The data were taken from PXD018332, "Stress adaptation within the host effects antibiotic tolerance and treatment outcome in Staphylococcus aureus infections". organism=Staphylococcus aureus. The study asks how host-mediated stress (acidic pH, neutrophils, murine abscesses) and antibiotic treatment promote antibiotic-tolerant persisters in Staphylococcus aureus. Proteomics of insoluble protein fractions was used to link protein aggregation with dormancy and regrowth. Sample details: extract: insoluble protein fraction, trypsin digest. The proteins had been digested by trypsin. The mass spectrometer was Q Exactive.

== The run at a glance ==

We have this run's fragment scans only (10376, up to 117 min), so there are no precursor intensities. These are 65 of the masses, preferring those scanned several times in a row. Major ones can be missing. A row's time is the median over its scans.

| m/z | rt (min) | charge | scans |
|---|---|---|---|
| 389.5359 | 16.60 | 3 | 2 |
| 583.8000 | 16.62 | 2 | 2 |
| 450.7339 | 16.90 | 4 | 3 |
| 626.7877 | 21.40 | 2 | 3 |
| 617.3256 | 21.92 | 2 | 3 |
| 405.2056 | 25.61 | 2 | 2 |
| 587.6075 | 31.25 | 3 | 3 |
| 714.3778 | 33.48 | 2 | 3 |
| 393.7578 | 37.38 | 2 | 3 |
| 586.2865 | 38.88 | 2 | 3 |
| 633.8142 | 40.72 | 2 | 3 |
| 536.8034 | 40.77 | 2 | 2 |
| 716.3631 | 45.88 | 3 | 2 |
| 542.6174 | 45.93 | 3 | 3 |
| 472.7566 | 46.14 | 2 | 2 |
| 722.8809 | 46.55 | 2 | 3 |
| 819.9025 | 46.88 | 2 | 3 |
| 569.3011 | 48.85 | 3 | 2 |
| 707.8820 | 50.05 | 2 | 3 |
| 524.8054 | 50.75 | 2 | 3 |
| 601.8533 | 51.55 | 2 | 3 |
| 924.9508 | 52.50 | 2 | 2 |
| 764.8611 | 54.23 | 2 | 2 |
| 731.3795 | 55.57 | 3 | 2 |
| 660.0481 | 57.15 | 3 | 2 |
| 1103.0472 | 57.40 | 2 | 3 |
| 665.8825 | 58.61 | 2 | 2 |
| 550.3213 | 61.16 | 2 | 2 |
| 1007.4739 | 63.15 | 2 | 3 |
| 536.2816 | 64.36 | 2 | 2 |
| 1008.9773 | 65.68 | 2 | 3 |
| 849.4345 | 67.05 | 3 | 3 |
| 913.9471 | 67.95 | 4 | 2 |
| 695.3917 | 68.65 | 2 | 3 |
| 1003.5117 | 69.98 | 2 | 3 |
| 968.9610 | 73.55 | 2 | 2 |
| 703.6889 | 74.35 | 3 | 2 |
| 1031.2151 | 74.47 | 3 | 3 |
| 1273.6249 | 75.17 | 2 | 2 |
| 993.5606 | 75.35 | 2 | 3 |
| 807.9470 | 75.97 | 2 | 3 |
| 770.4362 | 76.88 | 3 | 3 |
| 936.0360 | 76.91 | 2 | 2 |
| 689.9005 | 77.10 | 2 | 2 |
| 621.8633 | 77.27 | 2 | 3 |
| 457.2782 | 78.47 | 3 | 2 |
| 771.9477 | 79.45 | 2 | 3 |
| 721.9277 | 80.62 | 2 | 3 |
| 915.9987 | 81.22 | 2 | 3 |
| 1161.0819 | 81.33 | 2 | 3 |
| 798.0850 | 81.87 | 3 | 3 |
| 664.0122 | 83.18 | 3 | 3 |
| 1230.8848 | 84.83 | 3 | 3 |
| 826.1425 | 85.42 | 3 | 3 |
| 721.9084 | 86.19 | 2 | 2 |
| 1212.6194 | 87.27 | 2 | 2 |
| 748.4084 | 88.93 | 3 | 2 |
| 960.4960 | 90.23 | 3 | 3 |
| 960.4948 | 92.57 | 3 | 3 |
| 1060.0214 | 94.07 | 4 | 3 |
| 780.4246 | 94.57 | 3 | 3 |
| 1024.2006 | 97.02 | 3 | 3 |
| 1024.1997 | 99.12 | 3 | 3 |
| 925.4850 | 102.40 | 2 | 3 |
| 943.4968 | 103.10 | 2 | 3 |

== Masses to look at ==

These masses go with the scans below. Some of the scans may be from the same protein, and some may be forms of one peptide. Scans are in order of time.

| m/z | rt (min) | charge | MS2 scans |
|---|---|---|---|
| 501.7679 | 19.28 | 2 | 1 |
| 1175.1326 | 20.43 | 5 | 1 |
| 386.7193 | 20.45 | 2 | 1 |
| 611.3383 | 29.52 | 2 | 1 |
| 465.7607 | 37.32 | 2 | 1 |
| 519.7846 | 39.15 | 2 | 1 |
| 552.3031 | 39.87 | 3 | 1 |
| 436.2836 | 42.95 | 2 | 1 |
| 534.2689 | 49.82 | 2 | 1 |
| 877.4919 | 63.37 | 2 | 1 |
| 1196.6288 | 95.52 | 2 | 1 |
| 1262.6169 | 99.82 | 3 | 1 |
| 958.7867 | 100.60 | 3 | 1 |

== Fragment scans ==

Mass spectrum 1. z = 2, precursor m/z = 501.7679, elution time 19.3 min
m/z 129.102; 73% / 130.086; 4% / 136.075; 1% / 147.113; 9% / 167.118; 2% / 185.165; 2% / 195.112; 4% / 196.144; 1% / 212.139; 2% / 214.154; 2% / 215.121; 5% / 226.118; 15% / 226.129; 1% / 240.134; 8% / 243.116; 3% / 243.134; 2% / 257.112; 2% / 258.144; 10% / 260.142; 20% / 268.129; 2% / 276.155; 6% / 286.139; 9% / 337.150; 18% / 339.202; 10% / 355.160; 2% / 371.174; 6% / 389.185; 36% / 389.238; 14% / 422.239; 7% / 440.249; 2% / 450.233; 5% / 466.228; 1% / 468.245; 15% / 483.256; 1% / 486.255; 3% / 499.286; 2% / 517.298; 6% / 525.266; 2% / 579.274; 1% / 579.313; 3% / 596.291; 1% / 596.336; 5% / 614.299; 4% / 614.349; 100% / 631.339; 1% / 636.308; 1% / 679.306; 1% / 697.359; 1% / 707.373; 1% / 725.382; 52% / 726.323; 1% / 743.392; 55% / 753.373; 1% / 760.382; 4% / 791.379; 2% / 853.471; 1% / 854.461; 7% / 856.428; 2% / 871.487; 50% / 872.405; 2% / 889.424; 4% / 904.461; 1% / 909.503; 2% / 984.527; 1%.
Explained peaks: 147.113 (y1 +K), 276.155 (y2 +E), 389.238 (y3 +I), 517.298 (y4 +Q), 614.349 (y5 +P), 743.392 (y6 +E), 871.487 (y7 +K), 260.142 (b2 +MK), 389.185 (b3 +E), 614.299 (b5 +PQ), 856.428 (b7 +IE), 129.102 (y1-H2O), 130.086 (y1-NH3), 258.144 (y2-H2O), 499.286 (y4-H2O), 596.336 (y5-H2O), 725.382 (y6-H2O), 853.471 (y7-H2O), 854.461 (y7-NH3), 243.116 (b2-NH3), 371.174 (b3-H2O), 596.291 (b5-H2O), 226.118 (int. PQ), 243.134 (int. IE), 337.150 (int. EPQ-H2O), 339.202 (int. PQI), 355.160 (int. EPQ), 468.245 (int. EPQI), 483.256 (int. KEPQ)
Best candidate: MKEPQIEK
Confidence: high

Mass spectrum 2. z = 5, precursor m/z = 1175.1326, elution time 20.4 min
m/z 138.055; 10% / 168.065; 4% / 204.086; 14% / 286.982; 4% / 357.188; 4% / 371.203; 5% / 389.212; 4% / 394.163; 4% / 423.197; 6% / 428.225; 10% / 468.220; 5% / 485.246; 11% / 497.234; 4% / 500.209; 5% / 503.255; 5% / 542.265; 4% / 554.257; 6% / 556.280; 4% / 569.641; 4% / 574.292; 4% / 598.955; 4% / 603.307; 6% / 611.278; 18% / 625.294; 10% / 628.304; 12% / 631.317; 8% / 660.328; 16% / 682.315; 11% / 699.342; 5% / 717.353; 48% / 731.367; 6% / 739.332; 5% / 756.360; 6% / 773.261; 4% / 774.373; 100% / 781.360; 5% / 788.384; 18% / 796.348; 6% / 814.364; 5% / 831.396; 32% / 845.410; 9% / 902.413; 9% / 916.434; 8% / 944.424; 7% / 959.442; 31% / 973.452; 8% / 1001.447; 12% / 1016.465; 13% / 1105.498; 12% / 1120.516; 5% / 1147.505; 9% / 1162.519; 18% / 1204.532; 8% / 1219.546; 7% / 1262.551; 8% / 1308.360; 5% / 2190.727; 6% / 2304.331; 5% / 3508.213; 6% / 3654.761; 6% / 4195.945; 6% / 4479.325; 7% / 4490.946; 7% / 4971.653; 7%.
Explained peaks: none made
Best candidate: no reliable match

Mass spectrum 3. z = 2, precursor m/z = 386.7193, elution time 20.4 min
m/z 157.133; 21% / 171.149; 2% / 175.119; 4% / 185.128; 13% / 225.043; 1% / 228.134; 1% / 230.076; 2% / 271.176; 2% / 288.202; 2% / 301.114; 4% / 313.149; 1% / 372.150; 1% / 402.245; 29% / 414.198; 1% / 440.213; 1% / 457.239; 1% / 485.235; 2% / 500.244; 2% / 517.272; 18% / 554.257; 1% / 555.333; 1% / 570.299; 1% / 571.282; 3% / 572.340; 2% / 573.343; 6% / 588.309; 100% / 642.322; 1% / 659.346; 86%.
Explained peaks: 175.119 (y1 +R), 288.202 (y2 +I), 402.245 (y3 +N), 517.272 (y4 +D), 588.309 (y5 +A), 659.346 (y6 +A), 185.128 (b2 +LA), 485.235 (b5 +ADN), 271.176 (y2-NH3), 500.244 (y4-NH3), 570.299 (y5-H2O), 571.282 (y5-NH3), 642.322 (y6-NH3), 157.133 (a2), 457.239 (a5), 228.134 (int. NI), 230.076 (int. DN), 301.114 (int. ADN), 372.150 (int. AADN), 414.198 (int. ADNI)
Best candidate: LAADNIR
Confidence: high

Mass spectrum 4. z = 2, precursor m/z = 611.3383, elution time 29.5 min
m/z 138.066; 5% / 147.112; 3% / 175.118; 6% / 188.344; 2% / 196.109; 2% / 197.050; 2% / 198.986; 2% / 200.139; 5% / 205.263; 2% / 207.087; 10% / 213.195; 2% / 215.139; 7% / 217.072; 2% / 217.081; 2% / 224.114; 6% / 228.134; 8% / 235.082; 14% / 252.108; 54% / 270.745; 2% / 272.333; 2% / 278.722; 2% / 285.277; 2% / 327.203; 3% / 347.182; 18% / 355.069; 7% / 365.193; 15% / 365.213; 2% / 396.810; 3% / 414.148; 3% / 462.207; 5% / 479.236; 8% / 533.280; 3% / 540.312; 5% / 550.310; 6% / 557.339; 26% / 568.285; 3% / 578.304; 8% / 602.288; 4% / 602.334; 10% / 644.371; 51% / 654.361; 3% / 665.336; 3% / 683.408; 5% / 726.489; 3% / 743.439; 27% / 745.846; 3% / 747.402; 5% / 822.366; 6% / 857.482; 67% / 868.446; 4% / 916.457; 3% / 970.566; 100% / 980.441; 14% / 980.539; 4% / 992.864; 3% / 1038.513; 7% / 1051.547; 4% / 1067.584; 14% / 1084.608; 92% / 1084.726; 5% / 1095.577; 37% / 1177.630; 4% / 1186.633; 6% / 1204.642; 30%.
Explained peaks: 175.118 (y1 +R), 557.339 (y5), 644.371 (y6 +S), 743.439 (y7 +V), 857.482 (y8 +N), 970.566 (y9 +L), 1084.608 (y10 +N), 252.108 (b2 +HN), 365.193 (b3 +L), 479.236 (b4 +N), 578.304 (b5 +V), 665.336 (b6 +S), 540.312 (y5-NH3), 1067.584 (y10-NH3), 235.082 (b2-NH3), 347.182 (b3-H2O), 462.207 (b4-NH3), 916.457 (b9-H2O), 224.114 (a2), 550.310 (a5), 602.334 (p-H2O^2+), 200.139 (int. NL-CO), 215.139 (int. TI), 228.134 (int. NL), 327.203 (int. LNV)
Best candidate: HNLNVSPATIR
Confidence: high

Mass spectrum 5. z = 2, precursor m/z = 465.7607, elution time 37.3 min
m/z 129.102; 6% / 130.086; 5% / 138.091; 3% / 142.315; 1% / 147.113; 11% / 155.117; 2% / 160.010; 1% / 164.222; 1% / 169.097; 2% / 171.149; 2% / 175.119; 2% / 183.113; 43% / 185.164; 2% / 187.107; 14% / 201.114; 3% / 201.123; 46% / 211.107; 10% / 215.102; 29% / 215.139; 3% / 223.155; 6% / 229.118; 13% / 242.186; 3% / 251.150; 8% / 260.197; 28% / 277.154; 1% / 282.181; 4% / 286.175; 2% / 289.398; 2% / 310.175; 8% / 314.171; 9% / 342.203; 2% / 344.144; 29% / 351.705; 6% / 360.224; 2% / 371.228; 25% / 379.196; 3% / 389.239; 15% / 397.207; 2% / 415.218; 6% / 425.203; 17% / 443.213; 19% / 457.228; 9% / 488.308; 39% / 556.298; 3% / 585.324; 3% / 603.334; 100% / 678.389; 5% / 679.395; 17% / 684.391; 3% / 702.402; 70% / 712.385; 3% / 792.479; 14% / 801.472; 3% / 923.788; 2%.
Explained peaks: 147.113 (y1 +K), 260.197 (y2 +I), 389.239 (y3 +E), 488.308 (y4 +V), 603.334 (y5 +D), 702.402 (y6 +V), 351.705 (y6^2+), 801.472 (y7 +V), 229.118 (b2 +EV), 443.213 (b4 +VD), 129.102 (y1-H2O), 130.086 (y1-NH3), 242.186 (y2-H2O), 371.228 (y3-H2O), 585.324 (y5-H2O), 684.391 (y6-H2O), 211.107 (b2-H2O), 310.175 (b3-H2O), 425.203 (b4-H2O), 201.123 (a2), 415.218 (a4), 187.107 (int. VD-CO), 215.102 (int. VD), 314.171 (int. VVD), 342.203 (int. VEI), 344.144 (int. DVE), 457.228 (int. DVEI)
Best candidate: EVVDVEIK
Confidence: high

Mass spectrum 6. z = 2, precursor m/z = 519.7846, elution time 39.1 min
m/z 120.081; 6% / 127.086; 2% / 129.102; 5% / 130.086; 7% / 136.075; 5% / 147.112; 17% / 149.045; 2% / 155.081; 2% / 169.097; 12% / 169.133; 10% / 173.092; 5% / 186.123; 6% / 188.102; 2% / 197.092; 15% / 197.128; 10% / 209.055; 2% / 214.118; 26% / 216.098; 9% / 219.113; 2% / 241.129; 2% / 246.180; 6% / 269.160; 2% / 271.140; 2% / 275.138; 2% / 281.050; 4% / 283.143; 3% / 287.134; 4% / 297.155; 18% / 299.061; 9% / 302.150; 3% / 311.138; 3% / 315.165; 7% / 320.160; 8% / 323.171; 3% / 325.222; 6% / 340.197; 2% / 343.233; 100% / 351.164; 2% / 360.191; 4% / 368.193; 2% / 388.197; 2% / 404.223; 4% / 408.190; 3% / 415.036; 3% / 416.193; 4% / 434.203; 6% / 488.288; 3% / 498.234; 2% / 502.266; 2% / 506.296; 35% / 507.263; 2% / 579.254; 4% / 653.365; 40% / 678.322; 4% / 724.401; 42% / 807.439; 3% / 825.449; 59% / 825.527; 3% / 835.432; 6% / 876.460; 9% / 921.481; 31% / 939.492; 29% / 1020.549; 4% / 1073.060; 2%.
Explained peaks: 147.112 (y1 +K), 246.180 (y2 +V), 343.233 (y3 +P), 506.296 (y4 +Y), 653.365 (y5 +F), 724.401 (y6 +A), 825.449 (y7 +T), 939.492 (y8 +N), 214.118 (b2 +VN), 315.165 (b3 +T), 129.102 (y1-H2O), 130.086 (y1-NH3), 325.222 (y3-H2O), 488.288 (y4-H2O), 807.439 (y7-H2O), 404.223 (y7-H2O^2+), 921.481 (y8-H2O), 197.092 (b2-NH3), 297.155 (b3-H2O), 368.193 (b4-H2O), 678.322 (b6-H2O), 186.123 (a2), 155.081 (int. TA-H2O), 169.133 (int. PV-CO), 173.092 (int. TA), 188.102 (int. NT-CO), 197.128 (int. PV), 216.098 (int. NT), 219.113 (int. AF), 283.143 (int. FY-CO), 287.134 (int. NTA), 302.150 (int. TAF-H2O), 311.138 (int. FY), 320.160 (int. TAF), 360.191 (int. YPV), 408.190 (int. FYP), 434.203 (int. NTAF), 120.081 (imm F), 136.075 (imm Y)
Best candidate: VNTAFYPVK
Confidence: high

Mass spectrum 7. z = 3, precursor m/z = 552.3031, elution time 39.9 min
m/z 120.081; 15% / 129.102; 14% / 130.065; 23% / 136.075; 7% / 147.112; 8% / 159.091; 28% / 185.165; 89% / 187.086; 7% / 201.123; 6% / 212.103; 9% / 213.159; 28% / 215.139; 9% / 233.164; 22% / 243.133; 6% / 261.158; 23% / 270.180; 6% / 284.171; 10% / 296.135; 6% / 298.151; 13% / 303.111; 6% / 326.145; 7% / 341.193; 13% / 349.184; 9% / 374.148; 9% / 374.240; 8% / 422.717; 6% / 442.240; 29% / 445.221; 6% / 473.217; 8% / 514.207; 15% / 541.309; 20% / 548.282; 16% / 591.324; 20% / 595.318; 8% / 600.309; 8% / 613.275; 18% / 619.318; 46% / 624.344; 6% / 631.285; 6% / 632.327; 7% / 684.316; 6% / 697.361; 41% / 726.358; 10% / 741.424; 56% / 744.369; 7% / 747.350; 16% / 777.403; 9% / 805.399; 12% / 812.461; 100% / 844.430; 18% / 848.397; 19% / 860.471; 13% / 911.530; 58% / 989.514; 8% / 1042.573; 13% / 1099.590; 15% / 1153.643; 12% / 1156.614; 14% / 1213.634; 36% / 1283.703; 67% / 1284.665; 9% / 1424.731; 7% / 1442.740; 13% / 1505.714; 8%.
Explained peaks: 147.112 (y1 +K), 284.171 (y2 +H), 341.193 (y3 +G), 442.240 (y4 +T), 541.309 (y5 +V), 741.424 (y7 +VT), 812.461 (y8 +A), 911.530 (y9 +V), 1042.573 (y10 +M), 1099.590 (y11 +G), 1156.614 (y12 +G), 1213.634 (y13 +G), 1284.665 (y14 +A), 1442.740 (y16 +GT), 213.159 (b2 +IV), 270.180 (b3 +G), 744.369 (b9), 129.102 (y1-H2O), 624.344 (y6-H2O), 1424.731 (y16-H2O), 595.318 (b8-H2O), 726.358 (b9-H2O), 185.165 (a2), 201.123 (int. VT), 296.135 (int. TGH), 303.111 (int. GGGM)
Best candidate: IVGTAGGGMVAVTVTGHK
Confidence: high
Looks chimeric with: RVEYAWTDEELNK (3+, m/z 551.60): 374.240 (y3), 548.282 (b4), 619.318 (b5), 632.327 (y5), 747.350 (y6), 805.399 (b6), 848.397 (y7)

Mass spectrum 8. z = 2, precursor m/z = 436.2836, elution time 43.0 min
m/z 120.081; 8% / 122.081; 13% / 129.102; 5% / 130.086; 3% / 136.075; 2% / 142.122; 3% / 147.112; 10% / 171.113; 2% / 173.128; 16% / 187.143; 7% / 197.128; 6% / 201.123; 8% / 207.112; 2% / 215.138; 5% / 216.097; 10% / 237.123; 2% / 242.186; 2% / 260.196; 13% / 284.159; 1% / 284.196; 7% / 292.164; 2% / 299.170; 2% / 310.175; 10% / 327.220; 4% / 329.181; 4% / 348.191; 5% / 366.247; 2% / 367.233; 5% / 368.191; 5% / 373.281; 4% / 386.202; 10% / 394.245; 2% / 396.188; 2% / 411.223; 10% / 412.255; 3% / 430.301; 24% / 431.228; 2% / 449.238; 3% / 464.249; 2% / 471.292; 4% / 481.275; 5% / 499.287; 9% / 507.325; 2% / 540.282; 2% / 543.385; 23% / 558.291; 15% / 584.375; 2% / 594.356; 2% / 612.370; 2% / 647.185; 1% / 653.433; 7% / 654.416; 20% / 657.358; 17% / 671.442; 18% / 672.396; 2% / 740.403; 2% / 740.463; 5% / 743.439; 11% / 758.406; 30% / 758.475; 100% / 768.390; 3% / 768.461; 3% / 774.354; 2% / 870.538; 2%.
Explained peaks: 147.112 (y1 +K), 260.196 (y2 +L), 373.281 (y3 +I), 430.301 (y4 +G), 543.385 (y5 +I), 671.442 (y6 +Q), 758.475 (y7 +S), 201.123 (b2 +IS), 329.181 (b3 +Q), 499.287 (b5 +IG), 612.370 (b6 +I), 129.102 (y1-H2O), 130.086 (y1-NH3), 242.186 (y2-H2O), 654.416 (y6-NH3), 740.463 (y7-H2O), 481.275 (b5-H2O), 594.356 (b6-H2O), 173.128 (a2), 471.292 (a5), 584.375 (a6), 171.113 (int. IG), 216.097 (int. SQ), 284.196 (int. IGI), 299.170 (int. QIG), 386.202 (int. SQIG), 412.255 (int. QIGI)
Best candidate: ISQIGILK
Confidence: high
Looks chimeric with: ITVFTYK (2+, m/z 436.25): 215.138 (b2), 310.175 (y2), 411.223 (y3), 558.291 (y4), 657.358 (y5), 758.406 (y6)

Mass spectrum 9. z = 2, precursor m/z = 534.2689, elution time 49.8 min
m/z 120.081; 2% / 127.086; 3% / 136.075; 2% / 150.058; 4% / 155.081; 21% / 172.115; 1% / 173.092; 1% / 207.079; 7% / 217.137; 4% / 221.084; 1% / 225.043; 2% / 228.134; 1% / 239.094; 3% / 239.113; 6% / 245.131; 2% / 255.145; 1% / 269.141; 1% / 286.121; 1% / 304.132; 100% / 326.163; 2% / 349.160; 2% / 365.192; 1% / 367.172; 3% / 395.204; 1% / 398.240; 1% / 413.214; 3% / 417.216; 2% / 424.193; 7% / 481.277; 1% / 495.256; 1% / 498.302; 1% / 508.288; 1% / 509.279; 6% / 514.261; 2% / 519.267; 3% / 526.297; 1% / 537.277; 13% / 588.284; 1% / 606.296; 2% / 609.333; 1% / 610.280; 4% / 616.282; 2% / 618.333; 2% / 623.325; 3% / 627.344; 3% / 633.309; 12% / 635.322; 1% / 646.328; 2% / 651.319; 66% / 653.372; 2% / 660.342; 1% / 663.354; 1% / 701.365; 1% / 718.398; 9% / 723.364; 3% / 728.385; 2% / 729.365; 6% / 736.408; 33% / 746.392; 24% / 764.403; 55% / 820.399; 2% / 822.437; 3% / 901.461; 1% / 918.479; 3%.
Explained peaks: 150.058 (y1 +M), 207.079 (y2 +G), 304.132 (y3 +P), 417.216 (y4 +I), 701.365 (y7 +GLN), 239.113 (b2 +HT), 367.172 (b3 +Q), 424.193 (b4 +G), 537.277 (b5 +L), 269.141 (b5^2+), 651.319 (b6 +N), 326.163 (b6^2+), 764.403 (b7 +I), 918.479 (b9 +PG), 286.121 (y3-H2O), 349.160 (b3-H2O), 519.267 (b5-H2O), 633.309 (b6-H2O), 746.392 (b7-H2O), 509.279 (a5), 623.325 (a6), 736.408 (a7), 127.086 (int. PG-CO), 155.081 (int. PG), 228.134 (int. LN), 398.240 (int. GLNI), 413.214 (int. QGLN)
Best candidate: HTQGLNIPGM
Confidence: high

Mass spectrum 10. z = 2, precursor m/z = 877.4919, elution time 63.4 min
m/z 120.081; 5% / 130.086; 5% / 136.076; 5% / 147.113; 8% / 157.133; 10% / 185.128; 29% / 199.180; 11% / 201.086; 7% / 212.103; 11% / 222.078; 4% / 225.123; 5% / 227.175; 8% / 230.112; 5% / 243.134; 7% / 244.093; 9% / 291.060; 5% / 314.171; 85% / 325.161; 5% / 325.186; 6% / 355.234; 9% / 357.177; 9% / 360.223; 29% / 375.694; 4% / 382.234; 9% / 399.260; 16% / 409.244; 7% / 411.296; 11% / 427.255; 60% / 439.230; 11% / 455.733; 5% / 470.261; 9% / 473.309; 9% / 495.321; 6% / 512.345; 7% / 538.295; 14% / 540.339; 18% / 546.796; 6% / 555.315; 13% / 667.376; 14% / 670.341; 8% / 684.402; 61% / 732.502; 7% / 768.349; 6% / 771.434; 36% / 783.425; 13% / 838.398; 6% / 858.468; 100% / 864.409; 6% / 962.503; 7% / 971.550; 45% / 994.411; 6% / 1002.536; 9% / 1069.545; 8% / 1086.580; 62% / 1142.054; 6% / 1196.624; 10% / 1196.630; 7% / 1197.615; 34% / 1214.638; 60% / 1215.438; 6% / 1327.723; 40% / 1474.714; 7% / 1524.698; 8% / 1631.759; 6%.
Explained peaks: 147.113 (y1 +K), 360.223 (y3 +NV), 473.309 (y4 +I), 684.402 (y6 +PN), 771.434 (y7 +S), 858.468 (y8 +S), 971.550 (y9 +I), 1086.580 (y10 +D), 1214.638 (y11 +Q), 1327.723 (y12 +L), 185.128 (b2 +IA), 314.171 (b3 +E), 427.255 (b4 +L), 540.339 (b5 +L), 783.425 (b7 +QD), 130.086 (y1-NH3), 667.376 (y6-NH3), 1069.545 (y10-NH3), 1196.624 (y11-H2O), 1197.615 (y11-NH3), 409.244 (b4-H2O), 157.133 (a2), 399.260 (a4), 512.345 (a5), 199.180 (int. LL-CO), 201.086 (int. AE), 212.103 (int. PN), 225.123 (int. EL-H2O), 227.175 (int. LL), 243.134 (int. EL), 244.093 (int. QD), 325.186 (int. PNI), 355.234 (int. LLQ), 357.177 (int. LQD), 439.230 (int. PNIN), 470.261 (int. LLQD), 538.295 (int. PNINV)
Best candidate: IAELLQDISSPNINVK
Confidence: high

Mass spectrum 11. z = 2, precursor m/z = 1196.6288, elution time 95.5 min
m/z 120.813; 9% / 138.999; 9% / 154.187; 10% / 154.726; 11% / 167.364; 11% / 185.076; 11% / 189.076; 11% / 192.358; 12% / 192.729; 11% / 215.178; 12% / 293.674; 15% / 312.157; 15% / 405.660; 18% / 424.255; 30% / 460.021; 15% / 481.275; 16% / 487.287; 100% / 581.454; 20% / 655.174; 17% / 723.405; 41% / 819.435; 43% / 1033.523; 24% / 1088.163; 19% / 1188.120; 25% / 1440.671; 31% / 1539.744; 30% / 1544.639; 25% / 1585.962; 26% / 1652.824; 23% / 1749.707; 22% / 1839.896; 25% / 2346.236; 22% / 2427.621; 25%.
Explained peaks: 487.287 (y5), 819.435 (y8 +FGQ), 1033.523 (y10 +VD), 1440.671 (y13 +EDY), 1539.744 (y14 +V), 1652.824 (y15 +I), 312.157 (b3-NH3), 424.255 (b4-H2O), 723.405 (b7-NH3), 1188.120 (p-NH3^2+)
Best candidate: QLSILNAIVEDYVDFGQPVGSK
Confidence: fairly high

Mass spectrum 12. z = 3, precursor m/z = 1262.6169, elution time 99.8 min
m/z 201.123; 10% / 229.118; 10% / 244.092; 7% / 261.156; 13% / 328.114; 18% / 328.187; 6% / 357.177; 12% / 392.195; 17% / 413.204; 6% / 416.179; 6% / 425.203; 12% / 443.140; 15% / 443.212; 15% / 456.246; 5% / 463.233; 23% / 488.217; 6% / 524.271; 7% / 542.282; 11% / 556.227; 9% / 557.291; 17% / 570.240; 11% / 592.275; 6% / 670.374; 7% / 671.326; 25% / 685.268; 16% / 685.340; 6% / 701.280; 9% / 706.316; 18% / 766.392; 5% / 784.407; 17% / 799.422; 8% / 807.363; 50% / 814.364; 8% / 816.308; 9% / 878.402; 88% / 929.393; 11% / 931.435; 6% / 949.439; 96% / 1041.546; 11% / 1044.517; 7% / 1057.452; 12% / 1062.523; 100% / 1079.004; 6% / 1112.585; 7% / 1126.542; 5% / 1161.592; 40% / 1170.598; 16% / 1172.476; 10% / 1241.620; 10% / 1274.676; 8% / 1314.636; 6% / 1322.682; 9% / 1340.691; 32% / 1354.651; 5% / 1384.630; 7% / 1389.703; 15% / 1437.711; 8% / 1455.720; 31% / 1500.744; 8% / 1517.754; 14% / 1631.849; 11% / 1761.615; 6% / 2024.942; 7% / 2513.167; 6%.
Explained peaks: 261.156 (y2 +NK), 392.195 (y3 +M), 463.233 (y4 +A), 592.275 (y5 +E), 706.316 (y6 +N), 807.363 (y7 +T), 878.402 (y8 +A), 949.439 (y9 +A), 1062.523 (y10 +L), 1161.592 (y11 +V), 1274.676 (y12 +L), 1389.703 (y13 +D), 1517.754 (y14 +Q), 229.118 (b2 +EV), 328.187 (b3 +V), 443.212 (b4 +D), 542.282 (b5 +V), 671.326 (b6 +E), 784.407 (b7 +I), 1041.546 (b9 +KE), 1241.620 (b11 +EA), 1340.691 (b12 +V), 1455.720 (b13 +D), 2024.942 (b18), 931.435 (y9-H2O), 1044.517 (y10-H2O), 1500.744 (y14-NH3), 425.203 (b4-H2O), 524.271 (b5-H2O), 766.392 (b7-H2O), 1322.682 (b12-H2O), 1437.711 (b13-H2O), 201.123 (a2), 244.092 (int. QD), 328.114 (int. DPD), 357.177 (int. LQD), 416.179 (int. ATNE), 443.140 (int. DPDD), 456.246 (int. QDLV), 488.217 (int. MLQD), 570.240 (int. PDDIE), 701.280 (int. PDDIEM)
Best candidate: EVVDVEIKEEAVDPDDIEMLQDLVLAATNEAMNK
Confidence: high

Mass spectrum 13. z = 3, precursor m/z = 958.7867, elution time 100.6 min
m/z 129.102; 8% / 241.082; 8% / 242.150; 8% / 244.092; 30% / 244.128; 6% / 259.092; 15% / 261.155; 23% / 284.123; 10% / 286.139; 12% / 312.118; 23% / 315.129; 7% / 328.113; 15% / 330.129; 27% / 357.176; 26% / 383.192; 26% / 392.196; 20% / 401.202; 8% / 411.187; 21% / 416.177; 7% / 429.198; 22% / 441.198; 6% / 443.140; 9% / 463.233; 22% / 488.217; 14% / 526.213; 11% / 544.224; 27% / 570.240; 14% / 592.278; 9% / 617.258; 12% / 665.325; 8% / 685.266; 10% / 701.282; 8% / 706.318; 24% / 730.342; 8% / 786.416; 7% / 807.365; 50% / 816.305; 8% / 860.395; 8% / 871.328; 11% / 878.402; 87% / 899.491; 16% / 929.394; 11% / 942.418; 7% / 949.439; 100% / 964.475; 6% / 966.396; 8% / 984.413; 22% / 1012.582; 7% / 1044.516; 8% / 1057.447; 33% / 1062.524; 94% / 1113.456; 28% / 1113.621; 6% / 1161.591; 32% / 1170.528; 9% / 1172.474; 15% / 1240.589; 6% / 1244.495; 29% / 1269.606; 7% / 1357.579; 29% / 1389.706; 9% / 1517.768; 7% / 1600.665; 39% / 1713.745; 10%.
Compared with scan 12, the neutral mass is about 911.49 Da lighter. The peaks in common include scan 12's y6, y7, y8, y9, y10, y11, y13 and y14. Shifted by that mass: scan 12's b11 to 330.129 (b3 here), b12 to 429.198 (b4 here), b13 to 544.224 (b5 here), b18 to 1113.456 (b10 here).
Explained peaks: 261.155 (y2 +NK), 392.196 (y3 +M), 463.233 (y4 +A), 592.278 (y5 +E), 706.318 (y6 +N), 807.365 (y7 +T), 878.402 (y8 +A), 949.439 (y9 +A), 1062.524 (y10 +L), 1161.591 (y11 +V), 1389.706 (y13 +DL), 1517.768 (y14 +Q), 259.092 (b2 +EE), 330.129 (b3 +A), 429.198 (b4 +V), 544.224 (b5 +D), 871.328 (b8 +PDD), 984.413 (b9 +I), 1113.456 (b10 +E), 1244.495 (b11 +M), 1357.579 (b12 +L), 1600.665 (b14 +QD), 1713.745 (b15 +L), 129.102 (y1-H2O), 244.128 (y2-NH3), 860.395 (y8-H2O), 1044.516 (y10-H2O), 241.082 (b2-H2O), 312.118 (b3-H2O), 411.187 (b4-H2O), 526.213 (b5-H2O), 966.396 (b9-H2O), 401.202 (a4), 242.150 (int. LQ), 244.092 (int. QD), 286.139 (int. AVD), 315.129 (int. NEA), 328.113 (int. DPD), 357.176 (int. LQD), 383.192 (int. AVDP), 416.177 (int. ATNE), 441.198 (int. PDDI), 443.140 (int. DPDD), 488.217 (int. MLQD), 570.240 (int. PDDIE), 701.282 (int. PDDIEM)
Best candidate: EEAVDPDDIEMLQDLVLAATNEAMNK
Confidence: high

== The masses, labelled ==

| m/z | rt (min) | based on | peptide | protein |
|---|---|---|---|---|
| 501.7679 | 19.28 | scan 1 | MKEPQIEK | hrtB |
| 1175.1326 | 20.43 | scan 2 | no label | - |
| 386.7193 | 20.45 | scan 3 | LAADNIR | hrtB |
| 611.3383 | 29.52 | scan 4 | HNLNVSPATIR | hrcA |
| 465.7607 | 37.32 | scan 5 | EVVDVEIK | SAV0479 |
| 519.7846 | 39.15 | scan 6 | VNTAFYPVK | hrtB |
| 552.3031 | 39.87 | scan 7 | IVGTAGGGMVAVTVTGHK | SAV0479 |
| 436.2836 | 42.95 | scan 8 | ISQIGILK | hrtB |
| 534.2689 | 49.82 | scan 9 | HTQGLNIPGM | SAV0479 |
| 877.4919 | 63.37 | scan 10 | IAELLQDISSPNINVK | hrcA |
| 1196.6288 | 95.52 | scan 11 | QLSILNAIVEDYVDFGQPVGSK | hrcA |
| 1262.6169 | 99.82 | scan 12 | EVVDVEIKEEAVDPDDIEMLQDLVLAATNEAMNK | SAV0479 |
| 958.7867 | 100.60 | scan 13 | EEAVDPDDIEMLQDLVLAATNEAMNK | SAV0479 |

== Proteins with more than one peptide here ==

- Scans 1, 3, 6 and 8: 4 peptides of Putative hemin transport system permease protein HrtB (hrtB, Q99RR7). These scans cover residues 60-67, 134-140, 184-192 and 257-264 of its 351 residues.
- Scans 4, 10 and 11: 3 peptides of Heat-inducible transcription repressor HrcA (hrcA, P68794). These scans cover residues 6-27, 33-43 and 260-275 of its 325 residues.
- Scans 5, 7, 9, 12 and 13: 5 peptides of Nucleoid-associated protein SAV0479 (SAV0479, P67262). These scans cover residues 33-84 and 96-105 of its 105 residues.